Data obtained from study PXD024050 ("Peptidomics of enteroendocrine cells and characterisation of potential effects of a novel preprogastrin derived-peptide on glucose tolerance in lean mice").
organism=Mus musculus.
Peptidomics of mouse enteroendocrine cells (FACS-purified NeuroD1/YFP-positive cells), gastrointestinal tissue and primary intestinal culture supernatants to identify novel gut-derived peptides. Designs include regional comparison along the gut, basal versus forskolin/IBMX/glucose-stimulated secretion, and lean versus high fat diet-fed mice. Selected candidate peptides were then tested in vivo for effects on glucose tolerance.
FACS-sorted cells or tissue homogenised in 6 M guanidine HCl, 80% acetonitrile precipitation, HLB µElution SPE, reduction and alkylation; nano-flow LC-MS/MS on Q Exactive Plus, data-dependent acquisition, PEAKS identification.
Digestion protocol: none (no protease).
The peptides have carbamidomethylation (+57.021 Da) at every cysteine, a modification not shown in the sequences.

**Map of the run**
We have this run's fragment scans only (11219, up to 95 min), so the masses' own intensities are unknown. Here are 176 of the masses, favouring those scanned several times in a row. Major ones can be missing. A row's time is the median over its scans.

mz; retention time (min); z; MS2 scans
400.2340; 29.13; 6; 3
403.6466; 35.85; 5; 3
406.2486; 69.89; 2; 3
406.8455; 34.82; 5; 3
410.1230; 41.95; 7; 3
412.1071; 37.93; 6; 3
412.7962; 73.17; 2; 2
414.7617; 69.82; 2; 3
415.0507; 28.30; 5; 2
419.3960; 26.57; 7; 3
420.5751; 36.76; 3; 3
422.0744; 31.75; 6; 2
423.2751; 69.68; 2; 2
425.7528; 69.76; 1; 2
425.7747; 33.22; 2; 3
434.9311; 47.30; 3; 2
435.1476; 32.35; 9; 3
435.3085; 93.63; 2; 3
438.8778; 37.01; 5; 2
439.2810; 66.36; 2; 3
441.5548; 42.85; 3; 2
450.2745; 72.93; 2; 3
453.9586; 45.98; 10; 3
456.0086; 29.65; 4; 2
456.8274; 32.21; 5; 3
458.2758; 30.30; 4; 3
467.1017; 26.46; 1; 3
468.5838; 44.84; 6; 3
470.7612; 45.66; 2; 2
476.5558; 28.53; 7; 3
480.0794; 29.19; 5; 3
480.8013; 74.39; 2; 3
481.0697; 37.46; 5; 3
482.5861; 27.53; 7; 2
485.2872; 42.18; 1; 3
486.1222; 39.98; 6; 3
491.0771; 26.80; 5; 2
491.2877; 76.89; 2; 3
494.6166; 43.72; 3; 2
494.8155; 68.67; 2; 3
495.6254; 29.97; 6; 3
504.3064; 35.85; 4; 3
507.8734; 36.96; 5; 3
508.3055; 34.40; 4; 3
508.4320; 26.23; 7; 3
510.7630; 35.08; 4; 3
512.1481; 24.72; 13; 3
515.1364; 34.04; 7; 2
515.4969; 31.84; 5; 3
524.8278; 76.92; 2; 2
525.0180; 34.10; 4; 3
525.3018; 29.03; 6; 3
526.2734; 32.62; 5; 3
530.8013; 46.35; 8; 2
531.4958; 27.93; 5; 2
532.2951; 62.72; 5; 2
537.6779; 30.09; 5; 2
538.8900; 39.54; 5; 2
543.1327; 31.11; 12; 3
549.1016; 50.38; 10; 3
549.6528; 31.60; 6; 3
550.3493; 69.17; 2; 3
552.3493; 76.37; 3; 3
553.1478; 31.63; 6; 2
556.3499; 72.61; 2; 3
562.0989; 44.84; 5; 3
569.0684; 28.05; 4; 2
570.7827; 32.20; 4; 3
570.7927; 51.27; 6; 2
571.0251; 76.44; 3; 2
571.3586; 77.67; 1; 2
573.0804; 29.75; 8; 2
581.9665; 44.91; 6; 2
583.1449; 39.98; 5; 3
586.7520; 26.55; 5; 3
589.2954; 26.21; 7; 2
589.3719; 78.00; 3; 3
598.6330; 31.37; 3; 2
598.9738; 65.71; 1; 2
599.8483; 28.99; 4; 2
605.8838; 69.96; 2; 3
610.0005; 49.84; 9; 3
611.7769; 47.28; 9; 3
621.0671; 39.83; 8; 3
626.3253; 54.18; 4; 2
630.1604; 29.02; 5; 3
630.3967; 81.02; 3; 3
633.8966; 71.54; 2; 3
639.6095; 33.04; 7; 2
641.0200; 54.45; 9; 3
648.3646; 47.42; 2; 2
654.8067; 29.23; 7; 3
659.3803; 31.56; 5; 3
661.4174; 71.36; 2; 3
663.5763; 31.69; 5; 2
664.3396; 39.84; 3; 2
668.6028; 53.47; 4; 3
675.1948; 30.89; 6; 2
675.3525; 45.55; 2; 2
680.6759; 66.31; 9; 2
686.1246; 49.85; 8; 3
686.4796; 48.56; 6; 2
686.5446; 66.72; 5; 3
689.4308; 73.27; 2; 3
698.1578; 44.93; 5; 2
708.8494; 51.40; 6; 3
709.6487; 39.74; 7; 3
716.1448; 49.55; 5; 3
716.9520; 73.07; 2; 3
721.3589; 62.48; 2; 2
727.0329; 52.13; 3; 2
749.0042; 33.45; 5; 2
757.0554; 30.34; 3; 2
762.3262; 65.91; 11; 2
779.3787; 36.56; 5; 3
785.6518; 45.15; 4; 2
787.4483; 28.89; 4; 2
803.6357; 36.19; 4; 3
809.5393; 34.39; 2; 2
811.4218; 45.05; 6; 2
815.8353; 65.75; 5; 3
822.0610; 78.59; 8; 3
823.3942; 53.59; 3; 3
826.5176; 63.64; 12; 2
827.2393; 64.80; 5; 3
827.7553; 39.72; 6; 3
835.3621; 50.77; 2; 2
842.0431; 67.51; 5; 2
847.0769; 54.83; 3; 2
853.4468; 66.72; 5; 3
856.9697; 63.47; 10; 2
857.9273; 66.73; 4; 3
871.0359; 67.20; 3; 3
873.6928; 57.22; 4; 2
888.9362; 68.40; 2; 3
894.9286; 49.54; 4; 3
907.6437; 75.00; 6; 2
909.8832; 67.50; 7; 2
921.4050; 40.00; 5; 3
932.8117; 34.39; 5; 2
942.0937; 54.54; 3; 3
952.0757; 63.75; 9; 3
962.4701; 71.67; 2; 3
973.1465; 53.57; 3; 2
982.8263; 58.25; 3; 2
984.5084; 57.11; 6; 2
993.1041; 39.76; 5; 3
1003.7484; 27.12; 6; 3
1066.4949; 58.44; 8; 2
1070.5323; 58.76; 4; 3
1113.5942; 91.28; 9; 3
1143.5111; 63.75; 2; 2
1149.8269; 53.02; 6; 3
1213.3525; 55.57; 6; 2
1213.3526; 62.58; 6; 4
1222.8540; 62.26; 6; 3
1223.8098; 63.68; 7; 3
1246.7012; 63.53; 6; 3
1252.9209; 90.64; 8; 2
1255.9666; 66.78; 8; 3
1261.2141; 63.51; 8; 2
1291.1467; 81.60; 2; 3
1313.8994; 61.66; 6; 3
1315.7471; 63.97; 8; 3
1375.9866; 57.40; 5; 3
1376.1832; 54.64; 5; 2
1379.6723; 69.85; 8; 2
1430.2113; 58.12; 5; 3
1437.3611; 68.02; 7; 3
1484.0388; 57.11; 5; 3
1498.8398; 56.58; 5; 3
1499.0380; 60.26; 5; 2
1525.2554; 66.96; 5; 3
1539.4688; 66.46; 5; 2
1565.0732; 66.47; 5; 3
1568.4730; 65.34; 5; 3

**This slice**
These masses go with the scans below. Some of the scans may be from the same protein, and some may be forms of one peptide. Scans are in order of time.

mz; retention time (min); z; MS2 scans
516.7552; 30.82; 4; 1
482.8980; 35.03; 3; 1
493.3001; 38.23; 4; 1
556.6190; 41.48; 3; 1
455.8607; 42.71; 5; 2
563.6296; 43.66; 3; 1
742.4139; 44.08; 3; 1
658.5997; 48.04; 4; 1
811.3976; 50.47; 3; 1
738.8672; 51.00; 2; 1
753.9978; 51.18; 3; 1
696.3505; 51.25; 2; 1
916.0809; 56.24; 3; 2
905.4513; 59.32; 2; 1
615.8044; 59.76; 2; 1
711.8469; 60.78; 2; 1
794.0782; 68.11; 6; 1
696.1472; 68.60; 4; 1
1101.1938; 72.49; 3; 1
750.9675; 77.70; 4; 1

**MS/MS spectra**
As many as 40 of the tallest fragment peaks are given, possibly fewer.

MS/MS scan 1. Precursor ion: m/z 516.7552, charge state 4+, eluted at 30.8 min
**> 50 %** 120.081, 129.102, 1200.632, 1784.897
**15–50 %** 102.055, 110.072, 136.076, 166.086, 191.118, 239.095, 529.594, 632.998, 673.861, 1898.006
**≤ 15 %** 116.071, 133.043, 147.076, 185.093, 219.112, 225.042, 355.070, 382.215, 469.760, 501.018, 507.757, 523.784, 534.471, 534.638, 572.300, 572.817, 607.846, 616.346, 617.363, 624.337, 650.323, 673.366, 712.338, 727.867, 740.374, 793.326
Interpreted peaks: y1 +F at 166.086; y8++ at 523.784; y9++ +P at 572.300; y10 +G at 1200.632; b6 at 793.326; b2-H2O++ at 120.081; b3-NH3++ at 185.093; b12-H2O++ at 650.323; imm E at 102.055; imm H at 110.072; imm C(cam) at 133.043; imm Y at 136.076
Sequence: KQEYDEAGPSIVHRKCF
ID confidence: 0.90
Other contenders: -

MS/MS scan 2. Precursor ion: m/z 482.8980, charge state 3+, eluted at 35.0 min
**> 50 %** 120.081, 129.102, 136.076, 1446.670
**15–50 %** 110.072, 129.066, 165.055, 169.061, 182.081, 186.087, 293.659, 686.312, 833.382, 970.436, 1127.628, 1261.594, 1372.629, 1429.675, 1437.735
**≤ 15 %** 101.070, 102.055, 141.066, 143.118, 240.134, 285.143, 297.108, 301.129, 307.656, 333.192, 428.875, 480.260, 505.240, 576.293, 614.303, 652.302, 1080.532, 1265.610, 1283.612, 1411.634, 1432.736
Interpreted peaks: y1 +Y at 182.081; y2 +D at 297.108; y6 at 686.312; y7 +F at 833.382; y8 +H at 970.436; y10 +KY at 1261.594; b2 +GQ at 186.087; b5 +KYH at 614.303; b5++ at 307.656; b11 at 1265.610; y11-NH3 at 1372.629; b2-NH3 at 169.061; p at 1446.670; internal-YH at 301.129; internal-FGK at 333.192; internal-FGKF at 480.260; internal-KYHF at 576.293; imm Q at 101.070; imm H at 110.072; imm F at 120.081; imm Y at 136.076
Sequence: GQKYHFGKFGDY
ID confidence: 0.99
Other contenders: -

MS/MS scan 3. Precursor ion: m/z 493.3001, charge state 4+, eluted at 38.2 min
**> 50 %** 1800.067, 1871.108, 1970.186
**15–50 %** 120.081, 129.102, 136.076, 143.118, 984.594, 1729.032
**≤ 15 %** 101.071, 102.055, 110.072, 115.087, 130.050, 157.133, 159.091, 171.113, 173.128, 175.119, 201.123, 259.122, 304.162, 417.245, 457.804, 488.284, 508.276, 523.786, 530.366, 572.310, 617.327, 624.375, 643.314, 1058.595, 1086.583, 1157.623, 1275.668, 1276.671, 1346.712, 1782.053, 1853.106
Interpreted peaks: y9++ at 457.804; y17 at 1729.032; y18 +A at 1800.067; b2 +AV at 171.113; b12++ at 572.310; y18-H2O at 1782.053; a2 at 143.118; p at 1970.186; imm E at 102.055
Sequence: AVAASKERSGVSLAALKKAL
ID confidence: 0.45
Other contenders: VAASKERSGVSLAALKKALA (prob. 0.15); anything else (prob. 0.40)

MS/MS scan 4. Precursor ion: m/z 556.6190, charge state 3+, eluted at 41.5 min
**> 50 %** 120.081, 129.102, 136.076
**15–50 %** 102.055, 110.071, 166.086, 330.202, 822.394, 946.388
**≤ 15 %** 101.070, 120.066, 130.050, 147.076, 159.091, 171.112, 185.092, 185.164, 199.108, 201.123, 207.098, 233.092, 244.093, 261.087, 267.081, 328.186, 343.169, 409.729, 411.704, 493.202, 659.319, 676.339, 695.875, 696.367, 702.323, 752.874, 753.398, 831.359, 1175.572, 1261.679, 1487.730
Interpreted peaks: y3 +PTL at 330.202; y7 at 822.394; y7++ at 411.704; y11 at 1261.679; y12++ +E at 695.875; b5 at 676.339; y13-NH3 at 1487.730; b2-NH3 at 261.087; b5-NH3 at 659.319; internal-PEEH at 493.202; imm E at 102.055; imm H at 110.071; imm Y at 136.076
Sequence: YNELRVAPEEHPTL
ID confidence: 0.90
Other contenders: -

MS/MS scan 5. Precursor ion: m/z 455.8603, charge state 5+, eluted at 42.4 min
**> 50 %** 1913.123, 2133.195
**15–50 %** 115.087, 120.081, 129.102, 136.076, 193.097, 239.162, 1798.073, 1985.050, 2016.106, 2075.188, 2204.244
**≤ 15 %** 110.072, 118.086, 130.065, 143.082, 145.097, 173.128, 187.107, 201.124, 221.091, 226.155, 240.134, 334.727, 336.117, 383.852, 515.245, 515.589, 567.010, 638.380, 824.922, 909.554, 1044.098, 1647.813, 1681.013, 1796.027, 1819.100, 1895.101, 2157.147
Interpreted peaks: y1 +V at 118.086; y15+++ at 567.010; y16 +V at 1798.073; y17 +D at 1913.123; y17+++ at 638.380; y19 +GY at 2133.195; y20 +A at 2204.244; b2 +AA at 143.082; y15-H2O at 1681.013; y17-H2O at 1895.101; a2 at 115.087; internal-SL-CO at 173.128; internal-GY-CO at 193.097; internal-SL at 201.124; internal-GY at 221.091; internal-GYD at 336.117; imm Y at 136.076
Sequence: AAGYDVEKNNSRIKLGLKSLV
ID confidence: 0.90
Other contenders: -

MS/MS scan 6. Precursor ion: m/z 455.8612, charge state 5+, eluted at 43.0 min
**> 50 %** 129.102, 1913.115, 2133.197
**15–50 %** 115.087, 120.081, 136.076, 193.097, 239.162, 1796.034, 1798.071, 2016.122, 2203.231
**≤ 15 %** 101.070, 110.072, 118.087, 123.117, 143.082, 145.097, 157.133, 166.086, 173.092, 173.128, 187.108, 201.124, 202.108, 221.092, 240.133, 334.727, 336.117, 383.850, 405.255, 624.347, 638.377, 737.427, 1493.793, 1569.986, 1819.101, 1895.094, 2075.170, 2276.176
The same precursor as scan 5. Shared peaks include scan 5's b2, y1, y16, y17, y17+++ and y19.
Interpreted peaks: y1 +V at 118.087; y14 at 1569.986; y16 +VE at 1798.071; y17 +D at 1913.115; y17+++ at 638.377; y19 +GY at 2133.197; b2 +AA at 143.082; y17-H2O at 1895.094; a2 at 115.087; internal-SL-CO at 173.128; internal-GY-CO at 193.097; internal-SL at 201.124; internal-GY at 221.092; internal-GYD at 336.117; imm Y at 136.076
Sequence: AAGYDVEKNNSRIKLGLKSLV
ID confidence: 0.90
Other contenders: -

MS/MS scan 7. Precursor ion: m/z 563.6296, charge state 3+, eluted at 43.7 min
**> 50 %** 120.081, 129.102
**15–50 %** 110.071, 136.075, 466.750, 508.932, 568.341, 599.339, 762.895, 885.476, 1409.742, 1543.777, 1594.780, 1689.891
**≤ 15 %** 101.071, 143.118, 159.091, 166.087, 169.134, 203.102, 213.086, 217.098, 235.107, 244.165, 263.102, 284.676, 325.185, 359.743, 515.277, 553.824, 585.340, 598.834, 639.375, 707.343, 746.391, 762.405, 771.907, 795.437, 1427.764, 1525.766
Interpreted peaks: y2 +PK at 244.165; y5 +PLN at 568.341; y5++ at 284.676; y6 +A at 639.375; b6 at 707.343; b14++ at 771.907; y1-H2O at 129.102; b14-NH3 at 1525.766; b14-H2O++ at 762.895; imm H at 110.071
Sequence: EEHPTLLTEAPLNPK
ID confidence: 0.55
Other contenders: anything else (prob. 0.45)

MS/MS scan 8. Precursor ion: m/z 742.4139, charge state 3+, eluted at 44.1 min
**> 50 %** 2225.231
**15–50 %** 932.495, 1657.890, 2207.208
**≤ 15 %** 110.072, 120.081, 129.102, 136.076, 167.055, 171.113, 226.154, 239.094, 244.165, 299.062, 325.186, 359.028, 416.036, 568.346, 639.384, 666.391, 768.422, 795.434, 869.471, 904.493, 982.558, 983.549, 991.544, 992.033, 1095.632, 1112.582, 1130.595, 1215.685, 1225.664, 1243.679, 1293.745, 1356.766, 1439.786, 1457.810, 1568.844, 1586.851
Interpreted peaks: y2 +PK at 244.165; y5 +PLN at 568.346; y6 +A at 639.384; y7 +E at 768.422; y8 +T at 869.471; y9 +L at 982.558; y10 +L at 1095.632; y12 +PT at 1293.745; b6 at 666.391; b7 +E at 795.434; b8 +H at 932.495; b10 +PT at 1130.595; b11 +L at 1243.679; b12 +L at 1356.766; b13 +T at 1457.810; b14 +E at 1586.851; b15 +A at 1657.890; b18++ +PLN at 991.544; y1-H2O at 129.102; y2-H2O at 226.154; b6-NH3++ at 325.186; b10-H2O at 1112.582; b11-H2O at 1225.664; b13-H2O at 1439.786; b14-H2O at 1568.844; a8 at 904.493; a11 at 1215.685; p at 2225.231; internal-VA at 171.113; imm H at 110.072
Sequence: LRVAPEEHPTLLTEAPLNPK
ID confidence: 0.99
Other contenders: -

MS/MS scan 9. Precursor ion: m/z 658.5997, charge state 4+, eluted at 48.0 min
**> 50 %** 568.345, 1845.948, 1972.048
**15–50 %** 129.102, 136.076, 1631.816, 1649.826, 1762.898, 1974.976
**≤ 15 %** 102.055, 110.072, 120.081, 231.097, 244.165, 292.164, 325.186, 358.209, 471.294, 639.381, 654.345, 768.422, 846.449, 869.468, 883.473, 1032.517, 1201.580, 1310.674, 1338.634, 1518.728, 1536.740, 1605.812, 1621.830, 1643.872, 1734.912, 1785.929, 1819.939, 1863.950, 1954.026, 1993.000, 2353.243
Compared with scan 8, this peptide measures about 406.15 Da heavier. The peaks in common include that scan's y2, y5, y6, y7 and y8. Shifted by that mass: that scan's b7 to 1201.580 (b10 here), b8 to 1338.634 (b11 here), b10 to 1536.740 (b13 here), b11 to 1649.826 (b14 here), b12 to 1762.898 (b15 here).
Interpreted peaks: y2 +PK at 244.165; y3 +N at 358.209; y4 +L at 471.294; y5 +P at 568.345; y6 +A at 639.381; y7 +E at 768.422; y8 +T at 869.468; y16 at 1785.929; b7 at 846.449; b10 +PEE at 1201.580; b11 +H at 1338.634; b13 +PT at 1536.740; b14 +L at 1649.826; b15 +L at 1762.898; b16 +T at 1863.950; b17 +E at 1993.000; b18++ +A at 1032.517; y1-H2O at 129.102; b13-H2O at 1518.728; b14-H2O at 1631.816; b16-H2O at 1845.948; b17-H2O at 1974.976; a14 at 1621.830; a15 at 1734.912; p-NH3++++ at 654.345; internal-TE at 231.097; internal-PLN at 325.186; imm E at 102.055; imm H at 110.072; imm Y at 136.076
Sequence: YNELRVAPEEHPTLLTEAPLNPK
ID confidence: 0.99
Other contenders: -

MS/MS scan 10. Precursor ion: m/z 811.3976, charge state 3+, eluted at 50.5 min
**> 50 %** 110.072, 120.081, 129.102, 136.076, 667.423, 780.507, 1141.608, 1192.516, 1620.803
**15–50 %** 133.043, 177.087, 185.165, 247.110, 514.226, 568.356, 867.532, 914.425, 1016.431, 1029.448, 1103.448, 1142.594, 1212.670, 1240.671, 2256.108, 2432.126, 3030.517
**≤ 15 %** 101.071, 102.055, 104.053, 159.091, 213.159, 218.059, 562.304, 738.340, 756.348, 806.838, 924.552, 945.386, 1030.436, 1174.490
Interpreted peaks: y2 +SA at 177.087; y5 +HEA at 514.226; y7 +EI at 756.348; y9 +GT at 914.425; y10 +D at 1029.448; y11 +Y at 1192.516; b6 at 568.356; b7 +V at 667.423; b8 +L at 780.507; b9 +S at 867.532; b10 +G at 924.552; b12 +CG at 1141.608; b13 +V at 1240.671; b22 at 2256.108; y7-H2O at 738.340; y11-H2O at 1174.490; b12-H2O++ at 562.304; a2 at 101.071; internal-LV-CO at 185.165; internal-LV at 213.159; internal-GC at 218.059; imm E at 102.055; imm H at 110.072; imm C(cam) at 133.043; imm Y at 136.076
Sequence: GARVALVLSGCGVYDGTEIHEASA
ID confidence: 0.99
Other contenders: -

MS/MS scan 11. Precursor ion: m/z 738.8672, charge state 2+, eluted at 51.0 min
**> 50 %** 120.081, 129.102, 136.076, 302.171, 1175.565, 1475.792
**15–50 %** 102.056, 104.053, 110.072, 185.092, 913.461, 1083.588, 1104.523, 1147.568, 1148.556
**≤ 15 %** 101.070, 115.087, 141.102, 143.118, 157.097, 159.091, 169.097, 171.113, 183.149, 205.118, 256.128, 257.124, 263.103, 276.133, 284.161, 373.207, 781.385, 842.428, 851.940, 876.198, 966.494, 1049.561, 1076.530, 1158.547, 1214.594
Interpreted peaks: y2 +SV at 205.118; y3 +P at 302.171; y4 +A at 373.207; y11 at 1083.588; b2 +FD at 263.103; b10 at 1104.523; b11 +A at 1175.565; y3-H2O at 284.161; b11-NH3 at 1158.547; a10 at 1076.530; a11 at 1147.568; internal-APS at 256.128; imm M at 104.053; imm F at 120.081
Sequence: FDMGNNRVGLAPSV
ID confidence: 0.90
Other contenders: -

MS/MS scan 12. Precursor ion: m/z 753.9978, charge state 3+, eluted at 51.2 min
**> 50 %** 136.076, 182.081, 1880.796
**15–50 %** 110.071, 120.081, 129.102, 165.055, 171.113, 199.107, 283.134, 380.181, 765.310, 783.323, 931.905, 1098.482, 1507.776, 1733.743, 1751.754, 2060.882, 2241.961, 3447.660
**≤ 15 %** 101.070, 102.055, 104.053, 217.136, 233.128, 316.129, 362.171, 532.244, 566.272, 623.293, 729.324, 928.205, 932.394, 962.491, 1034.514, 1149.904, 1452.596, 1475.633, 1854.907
Interpreted peaks: y1 +Y at 182.081; y3 +PT at 380.181; b2 +EW at 316.129; b4 +LH at 566.272; b5 +G at 623.293; b6 +C at 783.323; b14 at 1751.754; b15 +E at 1880.796; y3-H2O at 362.171; b6-H2O at 765.310; b12-H2O++ at 729.324; b14-H2O at 1733.743; b15-H2O++ at 931.905; b17-H2O at 2060.882; a1 at 102.055; internal-PT-CO at 171.113; internal-PT at 199.107; imm H at 110.071; imm F at 120.081; imm Y at 136.076
Sequence: EWLHGCPPPYHTFEEPTY
ID confidence: 0.99
Other contenders: -

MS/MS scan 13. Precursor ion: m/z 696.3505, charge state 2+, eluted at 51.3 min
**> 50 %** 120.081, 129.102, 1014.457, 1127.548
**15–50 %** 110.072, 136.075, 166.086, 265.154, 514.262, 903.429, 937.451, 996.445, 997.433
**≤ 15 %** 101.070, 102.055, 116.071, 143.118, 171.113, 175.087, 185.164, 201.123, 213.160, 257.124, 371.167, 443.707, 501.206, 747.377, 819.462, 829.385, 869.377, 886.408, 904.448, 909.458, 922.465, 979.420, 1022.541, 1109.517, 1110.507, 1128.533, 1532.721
Interpreted peaks: y1 +F at 166.086; y2 +V at 265.154; b2 +LG at 171.113; b5 +SQQ at 514.262; b9 at 829.385; b10 +G at 886.408; b11 +Q at 1014.457; b12 +I at 1127.548; b10-NH3 at 869.377; b11-H2O at 996.445; b11-NH3 at 997.433; b12-NH3 at 1110.507; a2 at 143.118; internal-IV-CO at 185.164; internal-IV at 213.160; internal-QQ at 257.124; imm Q at 101.070; imm F at 120.081
Sequence: LGSQQGSNGGQIVF
ID confidence: 0.99
Other contenders: -

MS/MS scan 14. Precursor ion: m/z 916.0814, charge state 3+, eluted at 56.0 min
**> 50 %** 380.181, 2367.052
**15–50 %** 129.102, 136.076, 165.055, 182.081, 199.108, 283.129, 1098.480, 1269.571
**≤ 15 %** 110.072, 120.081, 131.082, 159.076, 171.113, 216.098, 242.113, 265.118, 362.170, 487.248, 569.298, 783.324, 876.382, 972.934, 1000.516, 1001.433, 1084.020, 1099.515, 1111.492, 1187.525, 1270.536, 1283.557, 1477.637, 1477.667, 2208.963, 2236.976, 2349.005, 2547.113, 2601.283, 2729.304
Against scan 12, this peptide measures about 486.25 Da heavier. Recurring here: scan 12's y1 and y3. Moved by the same mass: scan 12's b6 to 1269.571 (b11 here), b15 to 2367.052 (b20 here).
Interpreted peaks: y1 +Y at 182.081; y2 +T at 283.129; y3 +P at 380.181; y10 at 1283.557; y12 +PP at 1477.667; y16++ at 972.934; b2 +AS at 159.076; b5 +TNL at 487.248; b11 at 1269.571; b20 at 2367.052; y2-H2O at 265.118; y3-H2O at 362.170; b3-H2O at 242.113; a2 at 131.082; internal-PT-CO at 171.113; internal-PT at 199.108; internal-TN at 216.098; imm H at 110.072; imm F at 120.081; imm Y at 136.076
Sequence: ASTNLEWLHGCPPPYHTFEEPTY
ID confidence: 0.90
Other contenders: -

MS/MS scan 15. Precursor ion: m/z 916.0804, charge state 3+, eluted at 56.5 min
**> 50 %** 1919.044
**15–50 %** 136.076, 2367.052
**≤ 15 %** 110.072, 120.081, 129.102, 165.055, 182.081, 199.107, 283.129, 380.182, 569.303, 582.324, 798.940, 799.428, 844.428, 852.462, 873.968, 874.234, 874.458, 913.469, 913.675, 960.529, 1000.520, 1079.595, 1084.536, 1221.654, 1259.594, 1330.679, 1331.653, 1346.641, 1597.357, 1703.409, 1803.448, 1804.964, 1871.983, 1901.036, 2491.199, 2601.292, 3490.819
Same precursor as scan 14. Shared peaks include that scan's b20, y1, y2 and y3.
Interpreted peaks: y1 +Y at 182.081; y2 +T at 283.129; y3 +P at 380.182; b20 at 2367.052; imm H at 110.072; imm F at 120.081; imm Y at 136.076
Sequence: ASTNLEWLHGCPPPYHTFEEPTY
ID confidence: 0.60
Other contenders: anything else (prob. 0.40)

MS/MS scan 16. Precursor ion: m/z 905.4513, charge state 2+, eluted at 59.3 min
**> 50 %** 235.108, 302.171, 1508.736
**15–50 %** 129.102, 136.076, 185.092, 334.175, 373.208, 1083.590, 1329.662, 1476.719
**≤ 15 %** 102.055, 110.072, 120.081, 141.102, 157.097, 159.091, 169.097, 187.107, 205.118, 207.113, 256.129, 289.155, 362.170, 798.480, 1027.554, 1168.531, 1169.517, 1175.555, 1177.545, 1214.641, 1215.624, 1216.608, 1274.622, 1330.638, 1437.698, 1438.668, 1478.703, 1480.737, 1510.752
Against scan 11, this peptide measures about 333.17 Da heavier. Recurring here: scan 11's y2, y3, y4 and y11. Shifted by that mass: that scan's b10 to 1437.698 (b13 here), b11 to 1508.736 (b14 here).
Interpreted peaks: y2 +SV at 205.118; y3 +P at 302.171; y4 +A at 373.208; y8 at 798.480; y11 +GNN at 1083.590; y12 +M at 1214.641; y13 +D at 1329.662; y14 +F at 1476.719; b2 +YA at 235.108; b3 +V at 334.175; b10 at 1168.531; b13 +VGL at 1437.698; b14 +A at 1508.736; y2-H2O at 187.107; a2 at 207.113; a14 at 1480.737; internal-VG-CO at 129.102; internal-AP-CO at 141.102; internal-VG at 157.097; internal-AP at 169.097; internal-PS at 185.092; internal-APS at 256.129; internal-VFD at 362.170; imm F at 120.081; imm Y at 136.076
Sequence: YAVFDMGNNRVGLAPSV
ID confidence: 0.99
Other contenders: -

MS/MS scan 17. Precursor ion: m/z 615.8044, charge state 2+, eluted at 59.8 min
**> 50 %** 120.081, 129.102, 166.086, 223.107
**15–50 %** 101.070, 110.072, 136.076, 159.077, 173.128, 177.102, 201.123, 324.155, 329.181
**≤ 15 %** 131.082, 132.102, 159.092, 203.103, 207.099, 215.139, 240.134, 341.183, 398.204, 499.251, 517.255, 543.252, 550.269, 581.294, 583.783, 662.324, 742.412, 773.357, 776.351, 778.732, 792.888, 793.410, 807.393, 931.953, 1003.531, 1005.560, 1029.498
Interpreted peaks: y1 +F at 166.086; y2 +G at 223.107; y3 +T at 324.155; y6 +GSL at 581.294; b2 +SL at 201.123; b3 +Q at 329.181; b8-H2O at 776.351; a2 at 173.128; internal-GT-CO at 131.082; internal-GT at 159.077; internal-LT at 215.139; imm Q at 101.070; imm F at 120.081; imm Y at 136.076
Sequence: SLQYGTGSLTGF
ID confidence: 0.99
Other contenders: -

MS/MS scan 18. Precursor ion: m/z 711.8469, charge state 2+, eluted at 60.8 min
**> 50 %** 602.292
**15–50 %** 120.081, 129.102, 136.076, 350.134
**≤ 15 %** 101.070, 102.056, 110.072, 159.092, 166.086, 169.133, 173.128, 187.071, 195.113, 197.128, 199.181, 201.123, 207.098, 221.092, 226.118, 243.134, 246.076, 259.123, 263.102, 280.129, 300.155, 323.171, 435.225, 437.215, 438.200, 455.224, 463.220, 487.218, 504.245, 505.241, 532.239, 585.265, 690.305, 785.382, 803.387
Interpreted peaks: y1 +F at 166.086; y2 +N at 280.129; y4 +PQ at 505.241; y5 +P at 602.292; b2 +YG at 221.092; b3 +E at 350.134; b4 +I at 463.220; y2-NH3 at 263.102; y5-NH3 at 585.265; b5-H2O at 532.239; b8-H2O at 803.387; a4 at 435.225; internal-IS-CO at 173.128; internal-GE at 187.071; internal-PP at 195.113; internal-IS at 201.123; internal-PQ at 226.118; internal-EI at 243.134; internal-GEI at 300.155; internal-PPQ at 323.171; internal-PPQN at 437.215; imm Q at 101.070; imm E at 102.056; imm F at 120.081; imm Y at 136.076
Sequence: YGEISIGTPPQNF
ID confidence: 0.99
Other contenders: -

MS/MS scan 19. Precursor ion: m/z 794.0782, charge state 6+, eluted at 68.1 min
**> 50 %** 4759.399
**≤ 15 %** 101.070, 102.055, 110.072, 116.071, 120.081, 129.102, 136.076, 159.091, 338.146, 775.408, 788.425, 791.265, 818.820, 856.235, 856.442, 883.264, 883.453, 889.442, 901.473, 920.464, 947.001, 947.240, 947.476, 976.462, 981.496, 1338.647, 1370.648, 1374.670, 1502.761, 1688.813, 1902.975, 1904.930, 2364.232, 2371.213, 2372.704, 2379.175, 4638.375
Interpreted peaks: -
Sequence: no peptide assigned

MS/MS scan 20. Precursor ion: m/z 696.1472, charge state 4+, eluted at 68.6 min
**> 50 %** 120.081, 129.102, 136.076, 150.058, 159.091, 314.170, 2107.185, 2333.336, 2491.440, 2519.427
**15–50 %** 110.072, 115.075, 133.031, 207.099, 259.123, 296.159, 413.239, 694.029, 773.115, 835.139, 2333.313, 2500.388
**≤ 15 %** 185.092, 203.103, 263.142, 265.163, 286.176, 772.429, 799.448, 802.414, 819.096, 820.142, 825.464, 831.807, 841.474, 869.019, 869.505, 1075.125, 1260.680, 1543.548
Interpreted peaks: y1 +M at 150.058; y2 +I at 263.142; b3 +[Acetyl]-ASL at 314.170; b4 +V at 413.239; b15++ at 869.019; b19++ at 1075.125; b21 +PS at 2333.336; b22 +W at 2519.427; b3-H2O at 296.159; a3 at 286.176; a22 at 2491.440; internal-PS at 185.092; imm W at 159.091
Sequence: [Acetyl]-ASLVPLKEKKLMEVKLGELPSWIM
ID confidence: 0.90
Other contenders: -

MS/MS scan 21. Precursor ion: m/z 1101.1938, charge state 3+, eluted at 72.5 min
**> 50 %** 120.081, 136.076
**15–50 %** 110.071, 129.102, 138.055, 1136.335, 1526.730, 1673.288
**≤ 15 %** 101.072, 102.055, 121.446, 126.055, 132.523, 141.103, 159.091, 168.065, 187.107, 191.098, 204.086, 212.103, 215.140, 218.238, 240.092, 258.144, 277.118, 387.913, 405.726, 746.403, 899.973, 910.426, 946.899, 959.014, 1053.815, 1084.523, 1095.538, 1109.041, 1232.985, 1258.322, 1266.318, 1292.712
Interpreted peaks: -
Sequence: not identified

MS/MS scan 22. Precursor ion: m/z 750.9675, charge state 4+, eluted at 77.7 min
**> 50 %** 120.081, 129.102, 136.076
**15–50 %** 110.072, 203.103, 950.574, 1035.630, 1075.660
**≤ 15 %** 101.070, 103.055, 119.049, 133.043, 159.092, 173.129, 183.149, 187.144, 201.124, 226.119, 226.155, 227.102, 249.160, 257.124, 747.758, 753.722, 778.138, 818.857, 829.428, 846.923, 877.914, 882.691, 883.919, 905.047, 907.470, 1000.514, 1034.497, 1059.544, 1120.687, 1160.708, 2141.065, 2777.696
Interpreted peaks: -
Sequence: no confident match

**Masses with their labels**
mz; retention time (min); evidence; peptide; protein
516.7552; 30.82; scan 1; KQEYDEAGPSIVHRKCF; Actc1 (or a close relative)
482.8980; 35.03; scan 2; GQKYHFGKFGDY; Pgc
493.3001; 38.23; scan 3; AVAASKERSGVSLAALKKAL (only a guess); -
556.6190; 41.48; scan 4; YNELRVAPEEHPTL; Actc1 (or a close relative)
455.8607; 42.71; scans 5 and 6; AAGYDVEKNNSRIKLGLKSLV; H1-4 (or a close relative)
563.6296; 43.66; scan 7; EEHPTLLTEAPLNPK (uncertain); Actc1 (or a close relative), if the peptide is right
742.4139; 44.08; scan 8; LRVAPEEHPTLLTEAPLNPK; Actc1 (or a close relative)
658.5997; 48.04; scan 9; YNELRVAPEEHPTLLTEAPLNPK; Actc1 (or a close relative)
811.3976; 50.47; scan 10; GARVALVLSGCGVYDGTEIHEASA; Gatd3
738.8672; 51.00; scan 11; FDMGNNRVGLAPSV; Pgc
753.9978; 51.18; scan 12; EWLHGCPPPYHTFEEPTY; Mtco1
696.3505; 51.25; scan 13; LGSQQGSNGGQIVF; Pgc
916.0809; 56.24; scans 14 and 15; ASTNLEWLHGCPPPYHTFEEPTY; Mtco1
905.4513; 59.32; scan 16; YAVFDMGNNRVGLAPSV; Pgc
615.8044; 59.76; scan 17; SLQYGTGSLTGF; Pgc
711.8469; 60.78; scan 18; YGEISIGTPPQNF; Pgc
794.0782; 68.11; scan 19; unknown; -
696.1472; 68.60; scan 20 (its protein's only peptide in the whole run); [Acetyl]-ASLVPLKEKKLMEVKLGELPSWIM; Atp5mf (rests on one peptide)
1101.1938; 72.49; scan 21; unknown; -
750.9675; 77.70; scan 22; unknown; -

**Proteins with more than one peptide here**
- Scans 1, 4, 8 and 9: 4 peptides of Actin, alpha cardiac muscle 1 (Actc1, P68033). These scans cover residues 93-115 and 361-377 of its 377 residues. Each could also come from a close relative. Scan 7 may belong here too.
- Scans 2, 11, 13, 16, 17 and 18: 6 peptides of Gastricsin (Pgc, Q9D7R7). These scans cover residues 51-62, 77-89, 134-145, 217-230 and 376-392 of its 392 residues.
- Scans 12 and 14: 2 peptides of Cytochrome c oxidase subunit 1 (Mtco1, P00397). These scans cover residues 488-510 of its 514 residues. Scan 15 may belong here too.